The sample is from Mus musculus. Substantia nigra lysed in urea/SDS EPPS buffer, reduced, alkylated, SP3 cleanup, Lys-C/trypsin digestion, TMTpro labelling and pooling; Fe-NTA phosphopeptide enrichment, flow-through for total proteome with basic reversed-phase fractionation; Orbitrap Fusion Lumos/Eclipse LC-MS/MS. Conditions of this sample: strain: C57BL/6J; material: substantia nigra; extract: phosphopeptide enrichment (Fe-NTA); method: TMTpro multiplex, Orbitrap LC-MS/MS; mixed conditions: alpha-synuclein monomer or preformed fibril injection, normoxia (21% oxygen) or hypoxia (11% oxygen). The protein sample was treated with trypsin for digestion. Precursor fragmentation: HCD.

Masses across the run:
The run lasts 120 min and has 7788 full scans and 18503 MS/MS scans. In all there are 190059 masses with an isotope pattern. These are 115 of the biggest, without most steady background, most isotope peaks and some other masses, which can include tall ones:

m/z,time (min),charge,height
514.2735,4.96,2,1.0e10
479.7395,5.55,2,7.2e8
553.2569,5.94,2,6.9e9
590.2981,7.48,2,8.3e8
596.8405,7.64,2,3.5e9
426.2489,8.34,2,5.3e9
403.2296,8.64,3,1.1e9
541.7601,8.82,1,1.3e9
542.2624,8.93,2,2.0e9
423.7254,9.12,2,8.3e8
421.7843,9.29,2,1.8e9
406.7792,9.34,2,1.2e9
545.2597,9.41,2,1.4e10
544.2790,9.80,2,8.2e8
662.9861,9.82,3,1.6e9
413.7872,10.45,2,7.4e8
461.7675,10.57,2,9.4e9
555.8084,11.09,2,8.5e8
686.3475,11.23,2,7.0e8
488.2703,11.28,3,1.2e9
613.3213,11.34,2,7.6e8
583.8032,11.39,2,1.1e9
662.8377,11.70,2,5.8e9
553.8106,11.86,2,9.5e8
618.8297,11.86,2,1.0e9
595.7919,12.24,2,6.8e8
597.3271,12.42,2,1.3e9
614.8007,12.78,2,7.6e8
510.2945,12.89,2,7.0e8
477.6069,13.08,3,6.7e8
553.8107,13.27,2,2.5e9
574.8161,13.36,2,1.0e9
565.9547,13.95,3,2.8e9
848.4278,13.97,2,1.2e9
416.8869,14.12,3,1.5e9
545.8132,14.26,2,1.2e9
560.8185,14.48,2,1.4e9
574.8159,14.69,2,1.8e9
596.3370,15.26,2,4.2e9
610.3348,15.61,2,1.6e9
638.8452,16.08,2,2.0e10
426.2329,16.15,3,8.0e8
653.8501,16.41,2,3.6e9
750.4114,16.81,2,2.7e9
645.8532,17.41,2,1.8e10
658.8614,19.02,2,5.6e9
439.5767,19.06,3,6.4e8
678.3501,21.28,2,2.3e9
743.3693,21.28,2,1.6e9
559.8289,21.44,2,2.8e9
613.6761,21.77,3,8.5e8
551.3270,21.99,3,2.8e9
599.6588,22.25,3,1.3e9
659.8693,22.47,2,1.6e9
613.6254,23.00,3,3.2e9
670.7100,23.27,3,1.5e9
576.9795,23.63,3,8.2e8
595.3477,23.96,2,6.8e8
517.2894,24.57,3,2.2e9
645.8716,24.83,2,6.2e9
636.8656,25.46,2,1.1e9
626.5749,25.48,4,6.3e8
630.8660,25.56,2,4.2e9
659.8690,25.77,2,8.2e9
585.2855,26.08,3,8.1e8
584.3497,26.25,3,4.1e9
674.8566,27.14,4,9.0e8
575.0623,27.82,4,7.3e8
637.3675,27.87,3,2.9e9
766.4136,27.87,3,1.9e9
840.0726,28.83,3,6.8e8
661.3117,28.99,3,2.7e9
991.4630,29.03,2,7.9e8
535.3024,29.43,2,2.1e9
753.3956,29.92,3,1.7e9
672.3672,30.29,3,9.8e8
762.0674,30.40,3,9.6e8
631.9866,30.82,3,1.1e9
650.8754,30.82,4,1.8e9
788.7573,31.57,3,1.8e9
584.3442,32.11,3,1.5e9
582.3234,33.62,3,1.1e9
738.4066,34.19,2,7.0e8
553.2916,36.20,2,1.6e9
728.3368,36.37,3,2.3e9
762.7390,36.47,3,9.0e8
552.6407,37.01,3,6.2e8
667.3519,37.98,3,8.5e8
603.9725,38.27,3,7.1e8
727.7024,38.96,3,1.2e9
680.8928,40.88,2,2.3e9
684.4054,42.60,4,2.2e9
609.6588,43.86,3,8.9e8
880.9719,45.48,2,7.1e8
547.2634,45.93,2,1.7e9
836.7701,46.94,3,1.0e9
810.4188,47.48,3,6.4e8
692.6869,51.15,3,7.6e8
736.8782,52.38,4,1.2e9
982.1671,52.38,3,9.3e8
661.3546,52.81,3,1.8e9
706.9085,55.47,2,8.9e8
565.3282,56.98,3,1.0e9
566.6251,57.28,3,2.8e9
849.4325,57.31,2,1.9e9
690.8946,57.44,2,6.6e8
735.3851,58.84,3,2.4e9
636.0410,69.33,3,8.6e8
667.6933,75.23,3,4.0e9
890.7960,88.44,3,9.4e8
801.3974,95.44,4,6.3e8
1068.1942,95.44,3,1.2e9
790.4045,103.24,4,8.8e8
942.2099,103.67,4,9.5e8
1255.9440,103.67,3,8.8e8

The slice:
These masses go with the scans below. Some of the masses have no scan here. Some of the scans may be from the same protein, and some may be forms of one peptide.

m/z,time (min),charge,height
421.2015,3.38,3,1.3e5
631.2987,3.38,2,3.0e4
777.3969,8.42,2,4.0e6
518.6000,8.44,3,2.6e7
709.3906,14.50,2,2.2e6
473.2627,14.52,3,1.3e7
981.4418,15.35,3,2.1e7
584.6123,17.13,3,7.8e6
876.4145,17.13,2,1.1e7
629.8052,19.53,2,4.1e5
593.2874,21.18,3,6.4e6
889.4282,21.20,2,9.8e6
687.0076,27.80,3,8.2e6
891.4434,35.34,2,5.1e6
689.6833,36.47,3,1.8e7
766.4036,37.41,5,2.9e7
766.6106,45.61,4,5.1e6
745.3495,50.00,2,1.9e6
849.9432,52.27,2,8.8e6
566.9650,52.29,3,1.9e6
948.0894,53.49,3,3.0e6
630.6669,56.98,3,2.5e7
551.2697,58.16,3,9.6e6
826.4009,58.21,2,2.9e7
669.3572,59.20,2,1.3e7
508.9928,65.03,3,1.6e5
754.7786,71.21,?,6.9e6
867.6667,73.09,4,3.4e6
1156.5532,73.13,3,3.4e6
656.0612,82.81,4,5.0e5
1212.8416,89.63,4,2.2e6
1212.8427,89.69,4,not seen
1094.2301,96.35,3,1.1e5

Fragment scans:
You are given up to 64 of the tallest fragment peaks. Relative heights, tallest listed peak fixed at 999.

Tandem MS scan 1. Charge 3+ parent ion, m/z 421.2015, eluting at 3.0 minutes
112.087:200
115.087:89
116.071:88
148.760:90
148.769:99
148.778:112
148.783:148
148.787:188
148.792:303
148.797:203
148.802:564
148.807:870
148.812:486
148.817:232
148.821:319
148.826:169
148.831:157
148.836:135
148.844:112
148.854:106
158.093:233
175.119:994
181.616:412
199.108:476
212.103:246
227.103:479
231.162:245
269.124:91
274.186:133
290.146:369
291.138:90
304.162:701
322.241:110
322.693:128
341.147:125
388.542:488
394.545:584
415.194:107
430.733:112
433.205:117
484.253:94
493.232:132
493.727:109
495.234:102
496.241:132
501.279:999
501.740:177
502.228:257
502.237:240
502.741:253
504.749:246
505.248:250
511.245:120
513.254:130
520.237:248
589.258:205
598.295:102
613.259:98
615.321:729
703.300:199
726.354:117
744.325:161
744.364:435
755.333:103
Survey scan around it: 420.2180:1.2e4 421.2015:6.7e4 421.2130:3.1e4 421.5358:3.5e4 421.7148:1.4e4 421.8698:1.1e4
Annotated peaks:
ion	m/z
immonium R-NH3	112.087
y1-NH3+	158.093
y1+	175.119
b1++	231.162
y2+	304.162
b3-H3PO4++	322.693
parent-H3PO4+++	388.542
b4++	415.194
b5-H3PO4++	430.733
y3+	433.205
y4-H2O+	502.228
y4+	520.237
y5-H3PO4+	589.258
y6-H3PO4+	703.300
Sequences that fit:
  [TMTpro]-RNS[Phospho]SEER (prob. 0.95)
  [TMTpro]-RNSS[Phospho]EER (prob. 0.05)
The fragments leave the site open.
Source protein: Cytokine-like nuclear factor N-PAC (Glyr1, Q922P9)

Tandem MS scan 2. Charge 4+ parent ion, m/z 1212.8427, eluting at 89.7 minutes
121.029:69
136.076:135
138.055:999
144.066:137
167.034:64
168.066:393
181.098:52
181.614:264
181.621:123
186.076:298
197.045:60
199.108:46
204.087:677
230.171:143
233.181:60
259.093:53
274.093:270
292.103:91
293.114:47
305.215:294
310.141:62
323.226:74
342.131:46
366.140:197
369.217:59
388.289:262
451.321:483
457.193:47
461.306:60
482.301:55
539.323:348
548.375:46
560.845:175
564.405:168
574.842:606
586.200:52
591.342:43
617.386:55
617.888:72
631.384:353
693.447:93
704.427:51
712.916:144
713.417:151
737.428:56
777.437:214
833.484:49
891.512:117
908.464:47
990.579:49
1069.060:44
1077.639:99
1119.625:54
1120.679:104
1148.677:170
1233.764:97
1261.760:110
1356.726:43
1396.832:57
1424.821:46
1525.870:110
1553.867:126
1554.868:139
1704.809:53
Annotated peaks:
ion	m/z
immonium Y	136.076
cleaved tag	305.215
internal PDE	342.131
b3++	369.217
y1+	451.321
internal EPTE	457.193
b5++	482.301
b6++	539.323
y2+	564.405
b7++	574.842
internal PDEED	586.200
b8++	631.384
y3+	693.447
b9++	712.916
b9++ iso1	713.417
b3+	737.428
b10++	777.437
b4-NH3+	833.484
y5-H3PO4+	891.512
internal C[Carbamidomethyl]EWK[TMTpro]	908.464
y6-H3PO4+	990.579
y13-H3PO4++	1069.060
b6+	1077.639
y7-H3PO4+	1119.625
a7+	1120.679
b7+	1148.677
a8+	1233.764
b8+	1261.760
a9+	1396.832
b9+	1424.821
a10+	1525.870
b10+	1553.867
b10+ iso1	1554.868
y12-H3PO4+	1704.809
Sequences that fit:
  [TMTpro]-RFEIINAIYEPTEEEC[Carbamidomethyl]EWK[TMTpro]PDEEDEVS[Phospho]EELK[TMTpro] (prob. 0.99)
Source protein: Nucleosome assembly protein 1-like 1 (Nap1l1, P28656)

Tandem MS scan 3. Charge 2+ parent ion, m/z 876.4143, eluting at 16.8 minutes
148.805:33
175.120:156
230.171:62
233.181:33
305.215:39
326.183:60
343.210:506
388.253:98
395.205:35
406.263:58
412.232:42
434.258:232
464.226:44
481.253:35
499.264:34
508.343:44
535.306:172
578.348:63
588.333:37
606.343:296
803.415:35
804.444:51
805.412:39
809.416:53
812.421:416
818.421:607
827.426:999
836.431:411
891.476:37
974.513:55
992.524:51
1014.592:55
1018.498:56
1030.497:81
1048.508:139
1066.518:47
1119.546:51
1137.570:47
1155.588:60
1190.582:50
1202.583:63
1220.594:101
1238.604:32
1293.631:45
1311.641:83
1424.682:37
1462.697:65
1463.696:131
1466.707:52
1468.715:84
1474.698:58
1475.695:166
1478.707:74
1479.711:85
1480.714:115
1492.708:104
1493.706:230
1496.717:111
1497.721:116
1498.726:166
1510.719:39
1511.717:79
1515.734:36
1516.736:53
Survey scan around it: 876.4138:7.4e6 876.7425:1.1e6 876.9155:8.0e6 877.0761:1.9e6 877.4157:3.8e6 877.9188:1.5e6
Annotated peaks:
ion	m/z
y1+	175.120
cleaved tag	305.215
y3-NH3+	326.183
y3+	343.210
a1+	406.263
y4-H3PO4+	412.232
b1+	434.258
y5-H3PO4+	499.264
b2+	535.306
a3+	578.348
b3-H2O+	588.333
b3+	606.343
b5+	804.444
parent-H3PO4++	827.426
b6+	891.476
b7-H2O+	974.513
b7+	992.524
y10-H3PO4+	1048.508
y11-H3PO4+	1119.546
b8-H2O+	1137.570
b8+	1155.588
y12-H3PO4+	1220.594
b10-H3PO4+	1311.641
Sequences that fit:
  [TMTpro]-ETAPTSTYSS[Phospho]PAR (prob. 0.98)
Source protein: Heat shock 70 kDa protein 12A (Hspa12a, Q8K0U4)

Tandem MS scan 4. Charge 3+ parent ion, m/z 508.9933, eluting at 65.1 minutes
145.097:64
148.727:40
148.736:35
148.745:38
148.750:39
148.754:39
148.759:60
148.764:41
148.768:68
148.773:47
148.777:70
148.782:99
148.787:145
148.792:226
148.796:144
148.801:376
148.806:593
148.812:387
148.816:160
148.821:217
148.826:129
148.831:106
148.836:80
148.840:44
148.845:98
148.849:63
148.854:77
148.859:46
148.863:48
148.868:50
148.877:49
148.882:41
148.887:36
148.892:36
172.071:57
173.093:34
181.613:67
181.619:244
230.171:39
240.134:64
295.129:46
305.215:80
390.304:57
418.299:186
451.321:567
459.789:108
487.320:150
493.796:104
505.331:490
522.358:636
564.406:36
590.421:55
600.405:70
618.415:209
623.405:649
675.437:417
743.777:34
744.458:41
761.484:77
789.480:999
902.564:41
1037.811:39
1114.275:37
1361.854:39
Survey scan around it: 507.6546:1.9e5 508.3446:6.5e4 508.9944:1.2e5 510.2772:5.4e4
Annotated peaks:
ion	m/z
internal TA-CO	145.097
internal GN	172.071
internal TA	173.093
cleaved tag	305.215
a1+	390.304
b1+	418.299
y1+	451.321
b2-H2O+	487.320
b2+	505.331
y2+	522.358
a3+	590.421
b3-H2O+	600.405
b3+	618.415
y3+	623.405
b4+	675.437
a5+	761.484
b5+	789.480
b6+	902.564
Sequences that fit:
  [TMTpro]-LSIGNITAK[TMTpro] (prob. 0.99)
Source protein: Adaptin ear-binding coat-associated protein 1 (Necap1, Q9CR95)

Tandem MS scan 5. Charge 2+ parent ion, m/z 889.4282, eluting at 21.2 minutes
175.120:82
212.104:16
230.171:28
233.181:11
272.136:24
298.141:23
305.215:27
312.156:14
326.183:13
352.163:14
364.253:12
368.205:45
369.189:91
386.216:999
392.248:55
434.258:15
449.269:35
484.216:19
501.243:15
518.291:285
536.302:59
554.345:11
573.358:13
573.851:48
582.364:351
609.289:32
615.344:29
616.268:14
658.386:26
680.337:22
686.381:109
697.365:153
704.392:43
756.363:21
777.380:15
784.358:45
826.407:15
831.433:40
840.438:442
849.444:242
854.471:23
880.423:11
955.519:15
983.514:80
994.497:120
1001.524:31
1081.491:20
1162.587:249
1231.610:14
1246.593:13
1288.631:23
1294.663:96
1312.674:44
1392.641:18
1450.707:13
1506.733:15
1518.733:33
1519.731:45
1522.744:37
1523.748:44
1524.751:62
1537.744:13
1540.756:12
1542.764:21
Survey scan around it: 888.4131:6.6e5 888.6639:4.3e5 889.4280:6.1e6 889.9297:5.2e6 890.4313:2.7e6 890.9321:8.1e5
Annotated peaks:
ion	m/z
y1+	175.120
internal PN	212.104
y2-NH3+	272.136
internal PAE	298.141
cleaved tag	305.215
internal PVD	312.156
a1+	364.253
y3-H2O+	368.205
y3-NH3+	369.189
y3+	386.216
b1+	392.248
b2+	449.269
y4-NH3+	484.216
y4+	501.243
b3-H3PO4+	518.291
internal PAEPVD	609.289
b4-H3PO4+	615.344
b3+	616.268
y6-NH3+	680.337
b5-H3PO4+	686.381
y6+	697.365
a5+	756.363
b5+	784.358
y7+	826.407
parent-H3PO4++	840.438
b7-H3PO4+	854.471
parent-H2O++	880.423
b8-H3PO4+	983.514
y9+	994.497
b8+	1081.491
y11+	1162.587
y12-H3PO4+	1231.610
y13-H3PO4+	1288.631
b11-H3PO4+	1294.663
b11+	1392.641
Sequences that fit:
  [TMTpro]-SGS[Phospho]PAPAEPVDPNR (prob. 0.99)
Source protein: BAI1-associated protein 3 (Baiap3, Q80TT2)

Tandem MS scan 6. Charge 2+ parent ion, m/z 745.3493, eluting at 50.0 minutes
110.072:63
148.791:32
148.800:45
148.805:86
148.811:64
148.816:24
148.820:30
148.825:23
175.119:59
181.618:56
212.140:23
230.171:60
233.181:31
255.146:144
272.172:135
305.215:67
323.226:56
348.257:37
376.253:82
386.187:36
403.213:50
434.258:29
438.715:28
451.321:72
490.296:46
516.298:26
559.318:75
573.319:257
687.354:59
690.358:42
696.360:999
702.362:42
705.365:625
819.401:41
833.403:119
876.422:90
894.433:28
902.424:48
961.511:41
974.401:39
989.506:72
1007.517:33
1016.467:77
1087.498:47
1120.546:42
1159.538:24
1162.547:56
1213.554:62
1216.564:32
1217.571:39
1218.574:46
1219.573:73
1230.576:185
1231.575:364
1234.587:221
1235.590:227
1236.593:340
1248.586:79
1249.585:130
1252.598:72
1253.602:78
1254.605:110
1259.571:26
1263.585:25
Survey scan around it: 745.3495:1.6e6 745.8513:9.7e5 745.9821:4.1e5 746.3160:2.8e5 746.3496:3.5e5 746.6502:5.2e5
Annotated peaks:
ion	m/z
y1+	175.119
y2-NH3+	255.146
y2+	272.172
cleaved tag	305.215
a1+	348.257
b1+	376.253
y3-NH3+	386.187
y3+	403.213
b2+	490.296
y4+	516.298
b3-H3PO4+	559.318
y5+	573.319
b4-H3PO4+	690.358
parent-H3PO4++	696.360
y6+	702.362
b5-H3PO4+	819.401
y7+	833.403
b6-H3PO4+	876.422
y8-H3PO4+	902.424
b6+	974.401
b7-H3PO4+	989.506
y9-H3PO4+	1016.467
b8-H3PO4+	1120.546
Sequences that fit:
  [TMTpro]-ANS[Phospho]MEGLMPR (prob. 0.99)
Source protein: Adenylate cyclase type 6 (Adcy6, Q01341)

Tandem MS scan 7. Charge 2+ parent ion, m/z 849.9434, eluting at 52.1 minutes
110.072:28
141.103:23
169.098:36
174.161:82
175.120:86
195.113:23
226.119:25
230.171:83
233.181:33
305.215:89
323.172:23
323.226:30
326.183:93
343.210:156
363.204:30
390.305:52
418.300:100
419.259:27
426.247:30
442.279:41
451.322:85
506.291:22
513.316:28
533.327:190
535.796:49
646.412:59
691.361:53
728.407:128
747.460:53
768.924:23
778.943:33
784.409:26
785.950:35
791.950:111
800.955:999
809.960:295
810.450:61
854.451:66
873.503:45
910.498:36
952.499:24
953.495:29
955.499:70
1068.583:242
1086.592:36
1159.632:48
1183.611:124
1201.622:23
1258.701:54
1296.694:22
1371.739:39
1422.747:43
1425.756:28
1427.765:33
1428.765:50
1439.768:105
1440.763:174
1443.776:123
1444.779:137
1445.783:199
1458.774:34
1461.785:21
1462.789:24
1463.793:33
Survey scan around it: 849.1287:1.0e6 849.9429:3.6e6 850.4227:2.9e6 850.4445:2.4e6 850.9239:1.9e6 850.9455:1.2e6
Annotated peaks:
ion	m/z
internal PA-CO	141.103
internal PA	169.098
y1+	175.120
cleaved tag	305.215
y3-NH3+	326.183
y3+	343.210
a1+	390.305
b1+	418.300
y4+	442.279
y5+	513.316
b2+	533.327
b3+	646.412
y8+	728.407
b4+	747.460
parent-H3PO4++	800.955
y10-H3PO4+	854.451
b6-H3PO4+	873.503
y11-H3PO4+	955.499
y12-H3PO4+	1068.583
b10-H3PO4+	1159.632
y13-H3PO4+	1183.611
b11-H3PO4+	1258.701
Sequences that fit:
  [TMTpro]-LDLTGS[Phospho]GGTAVPAR (prob. 0.98)
Source protein: Heat shock 70 kDa protein 12A (Hspa12a, Q8K0U4)

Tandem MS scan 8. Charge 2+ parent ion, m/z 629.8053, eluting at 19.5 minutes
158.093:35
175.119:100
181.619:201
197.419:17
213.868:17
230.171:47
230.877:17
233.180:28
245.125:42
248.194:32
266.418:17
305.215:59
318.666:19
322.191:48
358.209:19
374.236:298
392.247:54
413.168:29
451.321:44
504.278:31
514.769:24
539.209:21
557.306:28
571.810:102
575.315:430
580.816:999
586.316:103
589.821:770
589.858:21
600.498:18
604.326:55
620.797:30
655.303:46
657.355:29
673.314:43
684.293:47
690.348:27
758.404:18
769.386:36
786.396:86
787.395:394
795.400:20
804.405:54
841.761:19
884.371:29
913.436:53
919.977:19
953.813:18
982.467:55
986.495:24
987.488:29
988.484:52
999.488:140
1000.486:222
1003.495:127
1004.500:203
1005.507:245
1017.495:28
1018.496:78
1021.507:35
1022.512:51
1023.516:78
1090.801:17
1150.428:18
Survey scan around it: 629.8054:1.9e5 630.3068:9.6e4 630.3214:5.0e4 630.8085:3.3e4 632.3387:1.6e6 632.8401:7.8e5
Annotated peaks:
ion	m/z
y1-NH3+	158.093
y1+	175.119
y2-NH3+	245.125
cleaved tag	305.215
y3-NH3+	358.209
internal PDAE	413.168
y4+	504.278
y5-H2O+	557.306
y5+	575.315
parent-H3PO4++	580.816
b3-H3PO4+	586.316
parent-H2O++	620.797
b4-H3PO4+	657.355
y6-NH3+	673.314
b3+	684.293
y6+	690.348
y7-H2O+	769.386
b5-H3PO4+	786.396
y7+	787.395
b5+	884.371
Sequences that fit:
  [TMTpro]-S[Phospho]PDAELSR (prob. 0.99)
Source protein: D-aspartate oxidase (Ddo, Q922Z0)

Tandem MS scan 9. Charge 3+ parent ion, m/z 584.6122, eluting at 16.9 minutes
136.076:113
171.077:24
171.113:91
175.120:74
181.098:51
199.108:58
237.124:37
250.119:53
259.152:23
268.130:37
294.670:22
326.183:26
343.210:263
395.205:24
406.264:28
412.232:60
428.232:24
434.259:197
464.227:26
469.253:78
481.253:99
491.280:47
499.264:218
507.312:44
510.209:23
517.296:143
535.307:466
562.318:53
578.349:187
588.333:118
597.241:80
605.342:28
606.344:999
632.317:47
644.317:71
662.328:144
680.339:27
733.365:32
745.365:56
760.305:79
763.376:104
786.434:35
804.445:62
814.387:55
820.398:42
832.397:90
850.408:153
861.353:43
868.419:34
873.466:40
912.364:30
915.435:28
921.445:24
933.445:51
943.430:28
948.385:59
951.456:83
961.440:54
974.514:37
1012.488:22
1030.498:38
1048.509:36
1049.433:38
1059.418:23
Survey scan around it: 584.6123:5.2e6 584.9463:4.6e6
Same neutral mass as scan 3, in a different charge state and at about the same time. Recurring here: that scan's b1+, b2+, b3+, b5+, y1+ and y3+.
Annotated peaks:
ion	m/z
immonium Y	136.076
internal PT-CO	171.113
y1+	175.120
internal PT-H2O	181.098
internal PT	199.108
y3-NH3+	326.183
y3+	343.210
a1+	406.264
y4-H3PO4+	412.232
b1+	434.259
y5-H3PO4+	499.264
a2+	507.312
y4+	510.209
b2-H2O+	517.296
b2+	535.307
a3+	578.349
b3-H2O+	588.333
y5+	597.241
b3+	606.344
y6-H3PO4+	662.328
y6+	760.305
y7-H3PO4+	763.376
b5-H2O+	786.434
b5+	804.445
y8-H3PO4+	850.408
y7+	861.353
b6-H2O+	873.466
y8+	948.385
y9-H3PO4+	951.456
b7-H2O+	974.514
y10-H3PO4+	1048.509
y9+	1049.433
Sequences that fit:
  [TMTpro]-ETAPTSTYSS[Phospho]PAR (prob. 0.99)
Source protein: Heat shock 70 kDa protein 12A (Hspa12a, Q8K0U4)

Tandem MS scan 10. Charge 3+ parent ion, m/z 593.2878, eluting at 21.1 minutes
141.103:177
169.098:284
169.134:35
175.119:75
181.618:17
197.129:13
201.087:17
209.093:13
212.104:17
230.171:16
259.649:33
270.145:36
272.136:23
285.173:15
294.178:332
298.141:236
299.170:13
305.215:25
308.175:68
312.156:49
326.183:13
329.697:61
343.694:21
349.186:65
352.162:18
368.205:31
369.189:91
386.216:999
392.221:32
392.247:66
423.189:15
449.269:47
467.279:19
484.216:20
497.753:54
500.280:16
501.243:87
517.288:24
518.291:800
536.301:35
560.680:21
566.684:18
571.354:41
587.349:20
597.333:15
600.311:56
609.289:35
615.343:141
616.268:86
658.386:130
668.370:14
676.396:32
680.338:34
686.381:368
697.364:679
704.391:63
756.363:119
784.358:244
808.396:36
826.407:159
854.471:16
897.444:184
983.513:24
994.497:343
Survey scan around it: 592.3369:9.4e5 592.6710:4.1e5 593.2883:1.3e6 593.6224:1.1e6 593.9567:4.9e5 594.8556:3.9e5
Same neutral mass as scan 5, at another charge and at about the same time. The peaks in common include scan 5's b3+, b5+, y1+, y3+, y4+, y6+, y7+ and y9+.
Annotated peaks:
ion	m/z
internal PA-CO	141.103
internal PA	169.098
internal PV-CO	169.134
y1+	175.119
internal PV	197.129
internal AE	201.087
internal PN	212.104
y2-NH3+	272.136
internal PAE	298.141
cleaved tag	305.215
internal PVD	312.156
y6++	349.186
y3-H2O+	368.205
y3-NH3+	369.189
y3+	386.216
b1+	392.247
b2+	449.269
y4-NH3+	484.216
y9++	497.753
y4+	501.243
b3-H3PO4+	518.291
y5+	600.311
internal PAEPVD	609.289
b4-H3PO4+	615.343
b3+	616.268
y6-NH3+	680.338
b5-H3PO4+	686.381
y6+	697.364
a5+	756.363
b5+	784.358
y7-H2O+	808.396
y7+	826.407
b7-H3PO4+	854.471
y8+	897.444
b8-H3PO4+	983.513
y9+	994.497
Sequences that fit:
  [TMTpro]-SGS[Phospho]PAPAEPVDPNR (prob. 0.99)
Source protein: BAI1-associated protein 3 (Baiap3, Q80TT2)

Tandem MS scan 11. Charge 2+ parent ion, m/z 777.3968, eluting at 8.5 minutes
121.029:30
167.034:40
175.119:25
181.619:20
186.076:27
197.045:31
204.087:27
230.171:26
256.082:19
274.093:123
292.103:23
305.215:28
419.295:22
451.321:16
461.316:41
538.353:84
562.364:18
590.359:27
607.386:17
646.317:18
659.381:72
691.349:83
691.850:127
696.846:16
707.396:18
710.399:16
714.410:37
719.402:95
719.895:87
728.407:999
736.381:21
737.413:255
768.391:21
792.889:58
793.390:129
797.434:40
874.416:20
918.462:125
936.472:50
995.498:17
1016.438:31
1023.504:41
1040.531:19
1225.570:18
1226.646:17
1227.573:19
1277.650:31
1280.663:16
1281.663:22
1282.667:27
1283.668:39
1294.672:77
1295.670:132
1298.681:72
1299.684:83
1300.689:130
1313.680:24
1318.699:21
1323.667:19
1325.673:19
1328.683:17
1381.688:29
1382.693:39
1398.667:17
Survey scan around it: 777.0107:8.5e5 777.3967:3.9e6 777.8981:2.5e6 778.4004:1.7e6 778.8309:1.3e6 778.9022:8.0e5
Annotated peaks:
ion	m/z
cleaved tag	305.215
y1+	451.321
b1+	461.316
y2+	538.353
a2+	562.364
b2+	590.359
b3-H3PO4+	659.381
y4+	710.399
parent-H3PO4++	728.407
parent-H2O++	768.391
y5+	797.434
b6-H3PO4+	918.462
y7-H3PO4+	995.498
b6+	1016.438
Sequences that fit:
  [TMTpro]-RES[Phospho]SGDSK[TMTpro] (prob. 0.98)
Source protein: Echinoderm microtubule-associated protein-like 1 (Eml1, Q05BC3)

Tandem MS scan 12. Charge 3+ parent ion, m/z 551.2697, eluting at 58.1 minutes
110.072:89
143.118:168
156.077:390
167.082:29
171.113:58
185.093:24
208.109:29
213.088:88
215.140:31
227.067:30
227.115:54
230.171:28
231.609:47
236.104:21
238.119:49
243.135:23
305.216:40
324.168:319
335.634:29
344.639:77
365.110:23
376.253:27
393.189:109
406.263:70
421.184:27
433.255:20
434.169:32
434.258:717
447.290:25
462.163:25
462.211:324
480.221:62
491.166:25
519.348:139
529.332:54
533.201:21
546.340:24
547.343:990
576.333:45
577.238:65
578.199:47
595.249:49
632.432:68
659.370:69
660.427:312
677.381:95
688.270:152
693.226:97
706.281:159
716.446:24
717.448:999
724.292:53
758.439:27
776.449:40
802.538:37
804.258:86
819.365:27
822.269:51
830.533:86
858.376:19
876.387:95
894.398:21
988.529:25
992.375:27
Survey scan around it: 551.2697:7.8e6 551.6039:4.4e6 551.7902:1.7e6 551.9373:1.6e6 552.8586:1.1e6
Annotated peaks:
ion	m/z
immonium H	110.072
internal LG-CO	143.118
y1+	156.077
internal LG	171.113
internal LE-CO	215.140
y2+	227.115
internal LE	243.135
cleaved tag	305.216
y3+	324.168
y4-H3PO4+	393.189
a1+	406.263
b1+	434.258
y5-H3PO4+	480.221
y4+	491.166
a2+	519.348
b2-H2O+	529.332
b2+	547.343
y5+	578.199
y6-H3PO4+	595.249
a3+	632.432
b3+	660.427
y6+	693.226
b4+	717.448
y7-H3PO4+	724.292
a5+	802.538
y7-H2O+	804.258
y7+	822.269
b5+	830.533
y9-H3PO4+	894.398
y9+	992.375
Sequences that fit:
  [TMTpro]-ELLGLEDSS[Phospho]PAH (prob. 0.98)
Source protein: PiggyBac transposable element-derived protein 5 (Pgbd5, D3YZI9)

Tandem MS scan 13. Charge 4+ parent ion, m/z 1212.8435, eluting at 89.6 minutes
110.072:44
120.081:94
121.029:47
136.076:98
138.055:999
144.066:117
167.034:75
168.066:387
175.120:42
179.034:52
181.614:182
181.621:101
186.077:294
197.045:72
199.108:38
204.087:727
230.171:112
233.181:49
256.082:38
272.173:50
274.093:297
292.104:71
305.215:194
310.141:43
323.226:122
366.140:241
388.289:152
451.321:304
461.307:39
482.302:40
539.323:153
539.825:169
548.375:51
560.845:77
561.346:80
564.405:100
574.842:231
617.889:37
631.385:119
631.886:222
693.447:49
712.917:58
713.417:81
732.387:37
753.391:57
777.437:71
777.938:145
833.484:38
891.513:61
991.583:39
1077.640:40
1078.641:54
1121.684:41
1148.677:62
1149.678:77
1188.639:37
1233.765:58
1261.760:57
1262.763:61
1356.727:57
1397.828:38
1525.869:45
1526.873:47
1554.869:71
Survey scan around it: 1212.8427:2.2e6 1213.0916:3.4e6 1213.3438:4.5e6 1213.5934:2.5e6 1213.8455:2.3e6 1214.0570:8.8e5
Same precursor as scan 2 and at about the same time. Shared peaks include scan 2's b7++, b8+, b8++, b9++, b10++, y1+, y2+ and y3+.
Annotated peaks:
ion	m/z
immonium F	120.081
immonium Y	136.076
cleaved tag	305.215
y1+	451.321
b5++	482.302
b6++	539.323
b6++ iso1	539.825
y2+	564.405
b7++	574.842
b8++	631.385
y3+	693.447
b9++	712.917
b9++ iso1	713.417
b10++	777.437
b4-NH3+	833.484
y5-H3PO4+	891.513
b6+	1077.640
b6+ iso1	1078.641
b7+	1148.677
b7+ iso1	1149.678
a8+	1233.765
b8+	1261.760
b8+ iso1	1262.763
Sequences that fit:
  [TMTpro]-RFEIINAIYEPTEEEC[Carbamidomethyl]EWK[TMTpro]PDEEDEVS[Phospho]EELK[TMTpro] (prob. 0.85)
  another sequence or form (prob. 0.15)
Source protein: Nucleosome assembly protein 1-like 1 (Nap1l1, P28656)

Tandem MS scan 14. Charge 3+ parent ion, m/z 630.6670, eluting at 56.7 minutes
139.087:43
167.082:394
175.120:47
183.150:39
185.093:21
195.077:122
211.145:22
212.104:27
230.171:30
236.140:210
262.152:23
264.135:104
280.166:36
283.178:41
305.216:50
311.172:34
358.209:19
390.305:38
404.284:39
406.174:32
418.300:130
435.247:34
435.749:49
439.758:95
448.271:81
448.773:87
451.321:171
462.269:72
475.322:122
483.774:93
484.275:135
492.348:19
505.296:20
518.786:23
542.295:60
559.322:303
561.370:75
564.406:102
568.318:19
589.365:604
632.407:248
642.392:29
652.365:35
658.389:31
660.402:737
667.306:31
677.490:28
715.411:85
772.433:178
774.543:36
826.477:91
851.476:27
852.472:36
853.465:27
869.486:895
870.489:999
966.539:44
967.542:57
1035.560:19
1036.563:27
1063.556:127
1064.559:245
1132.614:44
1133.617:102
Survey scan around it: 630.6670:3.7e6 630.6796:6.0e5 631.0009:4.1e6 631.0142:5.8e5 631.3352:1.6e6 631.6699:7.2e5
Annotated peaks:
ion	m/z
internal PS-H2O	167.082
y1+	175.120
internal PS	185.093
internal PGG	212.104
y2+	262.152
y5++	280.166
cleaved tag	305.216
internal PGGV	311.172
y7++	358.209
a1+	390.305
b1+	418.300
y9++	435.247
y4+	462.269
b2+	475.322
y10++	483.774
y5-NH3+	542.295
y5+	559.322
a3+	561.370
b3+	589.365
a4+	632.407
b4-H2O+	642.392
y6+	658.389
b4+	660.402
y7+	715.411
y8+	772.433
b6-H3PO4+	826.477
y9-H2O+	851.476
y9+	869.486
y9+ iso1	870.489
y10+	966.539
y11-H3PO4+	1035.560
y12-H3PO4+	1132.614
Sequences that fit:
  [TMTpro]-LGNAPS[Phospho]PPGGVPSLSR (prob. 0.99)
Source protein: Transmembrane protein 74B (Tmem74b, Q8BRL3)

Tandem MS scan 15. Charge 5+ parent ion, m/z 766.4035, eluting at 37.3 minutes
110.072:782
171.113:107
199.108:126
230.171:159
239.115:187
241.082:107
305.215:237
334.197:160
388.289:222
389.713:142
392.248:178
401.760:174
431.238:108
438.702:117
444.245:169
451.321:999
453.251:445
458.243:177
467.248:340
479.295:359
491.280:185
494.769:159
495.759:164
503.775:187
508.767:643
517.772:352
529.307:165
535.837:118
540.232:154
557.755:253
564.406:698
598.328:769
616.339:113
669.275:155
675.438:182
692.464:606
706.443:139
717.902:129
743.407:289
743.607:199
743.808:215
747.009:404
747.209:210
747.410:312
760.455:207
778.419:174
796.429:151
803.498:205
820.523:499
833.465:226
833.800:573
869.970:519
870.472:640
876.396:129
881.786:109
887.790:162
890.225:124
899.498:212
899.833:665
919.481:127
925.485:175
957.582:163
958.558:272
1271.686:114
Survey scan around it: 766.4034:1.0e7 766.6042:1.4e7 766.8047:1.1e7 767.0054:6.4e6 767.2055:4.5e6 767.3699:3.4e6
Annotated peaks:
ion	m/z
immonium H	110.072
internal PT-CO	171.113
internal PT	199.108
internal TH	239.115
cleaved tag	305.215
b1+	392.248
b5-H2O++	438.702
y1+	451.321
b6-H3PO4++	467.248
y5++	479.295
b7-H3PO4++	517.772
b2+	529.307
y6++	535.837
internal PPTED	540.232
b7-H2O++	557.755
y2+	564.406
b3-H3PO4+	598.328
internal PPTEDE	669.275
y3-NH3+	675.438
y3+	692.464
internal PETK[TMTpro]	760.455
b5-H3PO4+	796.429
y4-NH3+	803.498
y4+	820.523
y16+++	833.465
y16+++ iso1	833.800
y12++	869.970
y12++ iso1	870.472
b5-H2O+	876.396
y18+++	899.498
y18+++ iso1	899.833
y5+	957.582
internal PTPETK[TMTpro]	958.558
Sequences that fit:
  [TMTpro]-SHS[Phospho]PTHTPTPETK[TMTpro]PPTEDELHQQIK[TMTpro] (prob. 0.85)
  [TMTpro]-SHSPT[Phospho]HTPTPETK[TMTpro]PPTEDELHQQIK[TMTpro] (prob. 0.10)
The fragments leave the site open.
Source protein: Regulator of G-protein signaling 7 (Rgs7, O54829)

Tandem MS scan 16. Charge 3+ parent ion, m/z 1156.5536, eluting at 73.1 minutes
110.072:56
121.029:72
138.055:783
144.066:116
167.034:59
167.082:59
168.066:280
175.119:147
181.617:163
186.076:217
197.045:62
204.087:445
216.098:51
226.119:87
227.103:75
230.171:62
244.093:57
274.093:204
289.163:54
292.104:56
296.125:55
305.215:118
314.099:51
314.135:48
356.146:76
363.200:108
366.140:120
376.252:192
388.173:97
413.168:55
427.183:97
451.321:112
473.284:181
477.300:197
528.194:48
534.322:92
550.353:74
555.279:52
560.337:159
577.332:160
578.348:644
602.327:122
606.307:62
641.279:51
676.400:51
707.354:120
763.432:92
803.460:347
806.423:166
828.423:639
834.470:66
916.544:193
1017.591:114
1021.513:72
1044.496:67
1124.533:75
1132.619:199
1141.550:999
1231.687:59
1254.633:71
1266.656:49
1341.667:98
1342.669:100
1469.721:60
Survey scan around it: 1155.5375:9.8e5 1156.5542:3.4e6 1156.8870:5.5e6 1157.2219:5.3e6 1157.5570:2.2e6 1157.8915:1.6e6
Annotated peaks:
ion	m/z
y1+	175.119
internal QS	216.098
internal PQ	226.119
internal EP	227.103
internal DQ	244.093
y2+	289.163
internal PSE-H2O	296.125
cleaved tag	305.215
internal PSE	314.135
internal EPE	356.146
b1+	376.252
internal PEEA	427.183
y4+	473.284
b2+	477.300
a3+	550.353
internal PQLTD	555.279
b3-H2O+	560.337
b3+	578.348
y5+	602.327
b5+	803.460
y7+	828.423
b6+	916.544
b7+	1017.591
y9+	1044.496
y10-NH3+	1124.533
b8+	1132.619
y10+	1141.550
b9+	1231.687
y11+	1254.633
y12+	1341.667
y12+ iso1	1342.669
y13+	1469.721
Sequences that fit:
  [TMTpro]-ATTPQLTDVS[Phospho]EDLDQQSLPSEPEEALNR (prob. 0.98)
Source protein: Reticulophagy regulator 2 (Retreg2, Q6NS82)

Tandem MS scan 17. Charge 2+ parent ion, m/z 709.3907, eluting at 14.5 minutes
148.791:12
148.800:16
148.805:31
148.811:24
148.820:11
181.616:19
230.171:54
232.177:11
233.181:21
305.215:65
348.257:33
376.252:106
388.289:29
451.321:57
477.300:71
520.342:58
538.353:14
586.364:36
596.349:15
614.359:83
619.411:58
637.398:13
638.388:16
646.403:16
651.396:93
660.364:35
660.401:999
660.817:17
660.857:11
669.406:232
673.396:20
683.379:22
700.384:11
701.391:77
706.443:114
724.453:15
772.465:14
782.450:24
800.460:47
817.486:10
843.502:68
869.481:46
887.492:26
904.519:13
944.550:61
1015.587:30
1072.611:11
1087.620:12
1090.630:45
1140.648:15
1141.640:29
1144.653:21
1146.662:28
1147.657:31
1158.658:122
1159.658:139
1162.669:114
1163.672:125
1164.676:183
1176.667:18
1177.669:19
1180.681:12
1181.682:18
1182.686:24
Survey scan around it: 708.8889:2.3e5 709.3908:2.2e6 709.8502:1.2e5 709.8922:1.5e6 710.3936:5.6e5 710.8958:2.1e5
Annotated peaks:
ion	m/z
cleaved tag	305.215
a1+	348.257
b1+	376.252
y1+	451.321
b2+	477.300
y2-H3PO4+	520.342
a3+	586.364
b3-H2O+	596.349
b3+	614.359
y3-H3PO4+	619.411
parent-H3PO4++	660.401
a4+	673.396
b4-H2O+	683.379
parent-H2O++	700.384
b4+	701.391
y4-H3PO4+	706.443
a5+	772.465
b5-H2O+	782.450
b5+	800.460
y5-H3PO4+	843.502
b6-H3PO4+	869.481
y6-H3PO4+	944.550
Sequences that fit:
  [TMTpro]-ATHSVS[Phospho]K[TMTpro] (prob. 0.99)
Source protein: Netrin receptor DCC (Dcc, P70211)

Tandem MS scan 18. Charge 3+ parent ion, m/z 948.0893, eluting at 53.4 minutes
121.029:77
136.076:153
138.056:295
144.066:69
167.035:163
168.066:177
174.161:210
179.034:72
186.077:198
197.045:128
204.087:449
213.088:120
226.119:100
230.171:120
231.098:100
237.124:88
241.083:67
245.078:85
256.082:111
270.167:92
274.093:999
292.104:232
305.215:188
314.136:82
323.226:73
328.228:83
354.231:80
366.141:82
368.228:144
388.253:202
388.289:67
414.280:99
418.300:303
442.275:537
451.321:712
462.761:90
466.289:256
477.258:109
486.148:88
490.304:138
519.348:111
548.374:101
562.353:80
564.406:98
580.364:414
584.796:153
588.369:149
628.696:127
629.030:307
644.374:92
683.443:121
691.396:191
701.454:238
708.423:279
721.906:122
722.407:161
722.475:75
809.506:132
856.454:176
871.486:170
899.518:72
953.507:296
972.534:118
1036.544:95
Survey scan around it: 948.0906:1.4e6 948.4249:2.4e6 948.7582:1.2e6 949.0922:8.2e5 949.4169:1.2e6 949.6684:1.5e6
Annotated peaks:
ion	m/z
immonium Y	136.076
cleaved tag	305.215
b1+	418.300
y1+	451.321
b2+	519.348
y2-H2O+	562.353
y2+	580.364
b3-H3PO4+	588.369
y3-NH3+	691.396
b4-H3PO4+	701.454
y3+	708.423
b5+	856.454
y4+	871.486
y5+	972.534
Sequences that fit:
  [TMTpro]-LTS[Phospho]IGS[Phospho]DEDEETETYQEK[TMTpro] (prob. 0.80)
  [TMTpro]-LTS[Phospho]IGSDEDEET[Phospho]ETYQEK[TMTpro] (prob. 0.15)
The fragments leave the site open.
Source protein: Solute carrier family 12 member 6 (Slc12a6, Q924N4)

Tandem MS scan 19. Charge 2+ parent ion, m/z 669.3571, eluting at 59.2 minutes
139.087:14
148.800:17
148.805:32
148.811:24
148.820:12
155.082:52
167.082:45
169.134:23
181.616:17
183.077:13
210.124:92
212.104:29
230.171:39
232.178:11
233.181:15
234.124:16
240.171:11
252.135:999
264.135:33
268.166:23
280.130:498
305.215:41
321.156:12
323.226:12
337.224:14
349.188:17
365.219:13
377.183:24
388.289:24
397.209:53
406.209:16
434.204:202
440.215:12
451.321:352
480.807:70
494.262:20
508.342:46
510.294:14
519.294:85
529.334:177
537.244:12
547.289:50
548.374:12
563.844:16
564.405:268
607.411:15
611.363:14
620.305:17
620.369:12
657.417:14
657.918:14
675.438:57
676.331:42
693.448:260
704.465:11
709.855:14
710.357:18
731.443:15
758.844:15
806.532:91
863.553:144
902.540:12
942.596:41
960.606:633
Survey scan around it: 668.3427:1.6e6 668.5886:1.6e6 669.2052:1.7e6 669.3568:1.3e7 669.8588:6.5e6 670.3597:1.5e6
Annotated peaks:
ion	m/z
internal PG	155.082
b2-H3PO4+	183.077
internal PPG	252.135
internal PGL	268.166
b3-H3PO4+	280.130
cleaved tag	305.215
internal PPGL	365.219
b4-H3PO4+	377.183
internal PGLE	397.209
b5-H3PO4+	434.204
y1+	451.321
y6++	480.807
internal PPGLE	494.262
internal PGLEL	510.294
y7++	529.334
b6-H3PO4+	547.289
y8-H3PO4++	563.844
y2+	564.405
parent-H3PO4++	620.369
y3-H2O+	675.438
b7-H3PO4+	676.331
y3+	693.448
y4+	806.532
y5+	863.553
y6-H2O+	942.596
y6+	960.606
Sequences that fit:
  [Acetyl]-AS[Phospho]PPGLELK[TMTpro] (prob. 0.99)
Source protein: Transmembrane protein 74B (Tmem74b, Q8BRL3)

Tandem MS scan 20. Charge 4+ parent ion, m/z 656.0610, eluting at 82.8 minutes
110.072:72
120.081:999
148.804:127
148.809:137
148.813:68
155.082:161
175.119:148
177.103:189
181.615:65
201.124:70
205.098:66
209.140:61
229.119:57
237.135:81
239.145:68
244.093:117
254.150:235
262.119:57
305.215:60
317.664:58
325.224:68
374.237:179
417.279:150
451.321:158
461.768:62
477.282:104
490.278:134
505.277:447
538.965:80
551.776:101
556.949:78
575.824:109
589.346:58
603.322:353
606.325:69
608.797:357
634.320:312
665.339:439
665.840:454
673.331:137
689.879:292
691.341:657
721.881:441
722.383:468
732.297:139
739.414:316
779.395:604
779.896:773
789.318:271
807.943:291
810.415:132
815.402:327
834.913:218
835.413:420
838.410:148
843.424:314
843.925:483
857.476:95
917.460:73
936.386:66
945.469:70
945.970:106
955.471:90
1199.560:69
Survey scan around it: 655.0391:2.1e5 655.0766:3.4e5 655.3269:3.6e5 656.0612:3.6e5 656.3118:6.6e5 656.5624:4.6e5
Annotated peaks:
ion	m/z
immonium F	120.081
y1+	175.119
internal GF-CO	177.103
internal DL-CO	201.124
internal GF	205.098
internal DL	229.119
internal QD	244.093
cleaved tag	305.215
b2-H3PO4+	505.277
y9++	551.776
y5+	603.322
y10++	608.797
b3-H3PO4+	634.320
y11++	665.339
y11++ iso1	665.840
b4-H3PO4+	691.341
y12++	721.881
y12++ iso1	722.383
b3+	732.297
y13++	779.395
y13++ iso1	779.896
b4+	789.318
y7+	815.402
y14-NH3++	834.913
y14-NH3++ iso1	835.413
b5-H3PO4+	838.410
y14++	843.424
y14++ iso1	843.925
b5+	936.386
y16++	945.469
y16++ iso1	945.970
y10-NH3+	1199.560
Sequences that fit:
  [TMTpro]-S[Phospho]MEGFQDLLNMRPDQSNVR (prob. 0.99)
Source protein: Solute carrier family 12 member 6 (Slc12a6, Q924N4)

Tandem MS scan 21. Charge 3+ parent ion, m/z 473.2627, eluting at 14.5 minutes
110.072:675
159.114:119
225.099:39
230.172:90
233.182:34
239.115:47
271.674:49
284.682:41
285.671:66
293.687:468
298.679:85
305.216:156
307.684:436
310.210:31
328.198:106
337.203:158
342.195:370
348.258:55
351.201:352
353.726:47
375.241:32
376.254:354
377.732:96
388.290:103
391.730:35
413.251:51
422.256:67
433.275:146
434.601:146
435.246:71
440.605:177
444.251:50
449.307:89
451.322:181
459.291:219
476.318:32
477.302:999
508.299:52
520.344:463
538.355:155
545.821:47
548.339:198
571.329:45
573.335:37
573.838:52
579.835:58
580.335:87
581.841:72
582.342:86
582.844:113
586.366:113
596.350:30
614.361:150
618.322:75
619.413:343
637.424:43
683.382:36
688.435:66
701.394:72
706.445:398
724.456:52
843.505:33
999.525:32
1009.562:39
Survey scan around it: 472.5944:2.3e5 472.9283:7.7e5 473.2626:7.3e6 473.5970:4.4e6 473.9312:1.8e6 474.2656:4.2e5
Same neutral mass as scan 17, in a different charge state and at about the same time. Shared peaks include scan 17's b1+, b2+, b3+, b4+ and y1+.
Annotated peaks:
ion	m/z
immonium H	110.072
internal HS	225.099
internal TH	239.115
b3-H2O++	298.679
cleaved tag	305.216
b3++	307.684
y3-H3PO4++	310.210
b4-H2O++	342.195
a1+	348.258
b4++	351.201
y4-H3PO4++	353.726
b1+	376.254
b5-H2O++	391.730
y5-H3PO4++	422.256
b6-H3PO4++	435.246
parent-H3PO4+++	440.605
a2+	449.307
y1+	451.322
b2-H2O+	459.291
b2+	477.302
y2-H3PO4+	520.344
a3+	586.366
b3-H2O+	596.350
b3+	614.361
y2+	618.322
y3-H3PO4+	619.413
b4-H2O+	683.382
b4+	701.394
y4-H3PO4+	706.445
y5-H3PO4+	843.505
Sequences that fit:
  [TMTpro]-ATHSVS[Phospho]K[TMTpro] (prob. 0.95)
Source protein: Netrin receptor DCC (Dcc, P70211)

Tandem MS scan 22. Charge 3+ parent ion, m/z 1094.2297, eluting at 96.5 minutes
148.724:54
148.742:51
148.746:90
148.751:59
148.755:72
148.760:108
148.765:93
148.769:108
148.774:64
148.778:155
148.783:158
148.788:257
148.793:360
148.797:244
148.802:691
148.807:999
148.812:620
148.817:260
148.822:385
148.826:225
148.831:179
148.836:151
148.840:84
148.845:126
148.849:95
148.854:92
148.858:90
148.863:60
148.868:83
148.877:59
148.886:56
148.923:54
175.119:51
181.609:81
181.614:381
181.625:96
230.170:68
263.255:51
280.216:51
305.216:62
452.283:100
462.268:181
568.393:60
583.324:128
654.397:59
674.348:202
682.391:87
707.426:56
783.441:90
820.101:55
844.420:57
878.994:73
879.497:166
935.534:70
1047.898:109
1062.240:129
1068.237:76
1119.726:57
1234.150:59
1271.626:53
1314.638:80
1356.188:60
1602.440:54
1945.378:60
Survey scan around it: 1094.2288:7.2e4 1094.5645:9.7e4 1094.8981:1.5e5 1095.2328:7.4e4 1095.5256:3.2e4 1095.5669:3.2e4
Annotated peaks:
ion	m/z
y1+	175.119
cleaved tag	305.216
b1+	452.283
y4+	462.268
b2+	583.324
a3+	654.397
y6+	674.348
b3+	682.391
b7++	707.426
b4+	783.441
y8-H3PO4+	844.420
b10++	878.994
b11++	935.534
Sequences that fit:
  [TMTpro]-FMVTPTK[TMTpro]IDDIPGLSDTS[Phospho]PDLSSR (prob. 0.75)
  [TMTpro]-FMVTPTK[TMTpro]IDDIPGLSDT[Phospho]SPDLSSR (prob. 0.10)
  another sequence or form (prob. 0.15)
The fragments leave the site open.
Source protein: Solute carrier family 12 member 6 (Slc12a6, Q924N4)

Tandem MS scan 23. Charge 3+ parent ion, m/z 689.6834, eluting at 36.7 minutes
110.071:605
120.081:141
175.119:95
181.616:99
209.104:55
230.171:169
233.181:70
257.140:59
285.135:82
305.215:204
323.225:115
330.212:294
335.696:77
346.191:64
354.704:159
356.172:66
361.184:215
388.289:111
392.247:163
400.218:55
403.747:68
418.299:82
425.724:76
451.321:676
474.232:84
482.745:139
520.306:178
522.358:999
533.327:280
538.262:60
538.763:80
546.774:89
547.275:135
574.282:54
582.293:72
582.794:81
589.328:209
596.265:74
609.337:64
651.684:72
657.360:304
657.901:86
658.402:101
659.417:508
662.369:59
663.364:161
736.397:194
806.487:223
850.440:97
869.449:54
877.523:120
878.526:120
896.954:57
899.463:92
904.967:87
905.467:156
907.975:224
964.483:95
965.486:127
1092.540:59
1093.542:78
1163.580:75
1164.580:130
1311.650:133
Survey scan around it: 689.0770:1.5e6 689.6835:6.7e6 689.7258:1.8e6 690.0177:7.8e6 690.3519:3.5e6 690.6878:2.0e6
Annotated peaks:
ion	m/z
immonium H	110.071
immonium F	120.081
internal HA	209.104
internal FH-CO	257.140
internal FH	285.135
cleaved tag	305.215
y3++	330.212
internal AFH	356.172
b1+	392.247
y4++	403.747
y1+	451.321
b2+	520.306
y2+	522.358
b3-H3PO4+	589.328
y3+	659.417
b4-H3PO4+	736.397
y4+	806.487
b5-H3PO4+	850.440
y5+	877.523
y5+ iso1	878.526
b6-H3PO4+	964.483
b7-H3PO4+	1092.540
b7-H3PO4+ iso1	1093.542
b8-H3PO4+	1163.580
Sequences that fit:
  [TMTpro]-SQS[Phospho]FNNQAFHAK[TMTpro] (prob. 0.99)
Source protein: Serine/threonine-protein phosphatase 4 regulatory subunit 4 (Ppp4r4, Q8C0Y0)

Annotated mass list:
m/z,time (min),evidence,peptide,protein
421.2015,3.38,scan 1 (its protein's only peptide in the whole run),[TMTpro]-RNS[Phospho]SEER (site uncertain),Glyr1 (rests on one peptide)
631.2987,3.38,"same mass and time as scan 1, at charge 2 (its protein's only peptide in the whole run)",[TMTpro]-RNS[Phospho]SEER (site uncertain),Glyr1 (rests on one peptide)
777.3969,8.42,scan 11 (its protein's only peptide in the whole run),[TMTpro]-RES[Phospho]SGDSK[TMTpro],Eml1 (rests on one peptide)
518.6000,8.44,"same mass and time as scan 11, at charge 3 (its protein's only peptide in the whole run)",[TMTpro]-RES[Phospho]SGDSK[TMTpro],Eml1 (rests on one peptide)
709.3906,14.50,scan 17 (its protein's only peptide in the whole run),[TMTpro]-ATHSVS[Phospho]K[TMTpro],Dcc (rests on one peptide)
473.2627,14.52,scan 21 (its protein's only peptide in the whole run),[TMTpro]-ATHSVS[Phospho]K[TMTpro],Dcc (rests on one peptide)
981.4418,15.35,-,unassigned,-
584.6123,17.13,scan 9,[TMTpro]-ETAPTSTYSS[Phospho]PAR,Hspa12a
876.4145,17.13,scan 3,[TMTpro]-ETAPTSTYSS[Phospho]PAR,Hspa12a
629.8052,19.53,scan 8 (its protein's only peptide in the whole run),[TMTpro]-S[Phospho]PDAELSR,Ddo (rests on one peptide)
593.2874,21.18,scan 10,[TMTpro]-SGS[Phospho]PAPAEPVDPNR,Baiap3
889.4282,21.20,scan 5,[TMTpro]-SGS[Phospho]PAPAEPVDPNR,Baiap3
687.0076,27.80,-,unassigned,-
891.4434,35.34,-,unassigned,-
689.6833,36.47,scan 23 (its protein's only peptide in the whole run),[TMTpro]-SQS[Phospho]FNNQAFHAK[TMTpro],Ppp4r4 (rests on one peptide)
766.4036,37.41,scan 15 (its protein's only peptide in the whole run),[TMTpro]-SHS[Phospho]PTHTPTPETK[TMTpro]PPTEDELHQQIK[TMTpro] (site uncertain),Rgs7 (rests on one peptide)
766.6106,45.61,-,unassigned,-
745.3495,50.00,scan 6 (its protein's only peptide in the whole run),[TMTpro]-ANS[Phospho]MEGLMPR,Adcy6 (rests on one peptide)
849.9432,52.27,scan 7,[TMTpro]-LDLTGS[Phospho]GGTAVPAR,Hspa12a
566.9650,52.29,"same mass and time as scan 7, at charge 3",[TMTpro]-LDLTGS[Phospho]GGTAVPAR,Hspa12a
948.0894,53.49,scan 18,[TMTpro]-LTS[Phospho]IGS[Phospho]DEDEETETYQEK[TMTpro] (site uncertain),Slc12a6
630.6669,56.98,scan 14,[TMTpro]-LGNAPS[Phospho]PPGGVPSLSR,Tmem74b
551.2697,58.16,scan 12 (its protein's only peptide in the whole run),[TMTpro]-ELLGLEDSS[Phospho]PAH,Pgbd5 (rests on one peptide)
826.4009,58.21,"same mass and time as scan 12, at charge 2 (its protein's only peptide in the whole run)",[TMTpro]-ELLGLEDSS[Phospho]PAH,Pgbd5 (rests on one peptide)
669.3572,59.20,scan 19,[Acetyl]-AS[Phospho]PPGLELK[TMTpro],Tmem74b
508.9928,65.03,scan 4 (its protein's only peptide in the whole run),[TMTpro]-LSIGNITAK[TMTpro],Necap1 (rests on one peptide)
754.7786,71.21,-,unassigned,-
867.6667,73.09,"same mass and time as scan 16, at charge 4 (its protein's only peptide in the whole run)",[TMTpro]-ATTPQLTDVS[Phospho]EDLDQQSLPSEPEEALNR,Retreg2 (rests on one peptide)
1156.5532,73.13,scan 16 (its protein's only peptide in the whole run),[TMTpro]-ATTPQLTDVS[Phospho]EDLDQQSLPSEPEEALNR,Retreg2 (rests on one peptide)
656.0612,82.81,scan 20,[TMTpro]-S[Phospho]MEGFQDLLNMRPDQSNVR,Slc12a6
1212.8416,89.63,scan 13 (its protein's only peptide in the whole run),[TMTpro]-RFEIINAIYEPTEEEC[Carbamidomethyl]EWK[TMTpro]PDEEDEVS[Phospho]EELK[TMTpro],Nap1l1 (rests on one peptide)
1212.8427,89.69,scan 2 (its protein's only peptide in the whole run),[TMTpro]-RFEIINAIYEPTEEEC[Carbamidomethyl]EWK[TMTpro]PDEEDEVS[Phospho]EELK[TMTpro],Nap1l1 (rests on one peptide)
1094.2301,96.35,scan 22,[TMTpro]-FMVTPTK[TMTpro]IDDIPGLSDTS[Phospho]PDLSSR (site uncertain),Slc12a6

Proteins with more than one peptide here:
- Scans 3, 7 and 9: 2 peptides of Heat shock 70 kDa protein 12A (Hspa12a, Q8K0U4). These scans cover residues 15-27 and 626-639 of its 675 residues.
- Scans 14 and 19: 2 peptides of Transmembrane protein 74B (Tmem74b, Q8BRL3). These scans cover residues 61-69 and 116-131 of its 291 residues.
- Scans 18, 20 and 22: 3 peptides of Solute carrier family 12 member 6 (Slc12a6, Q924N4). These scans cover residues 15-38, 1027-1044 and 1064-1082 of its 1150 residues.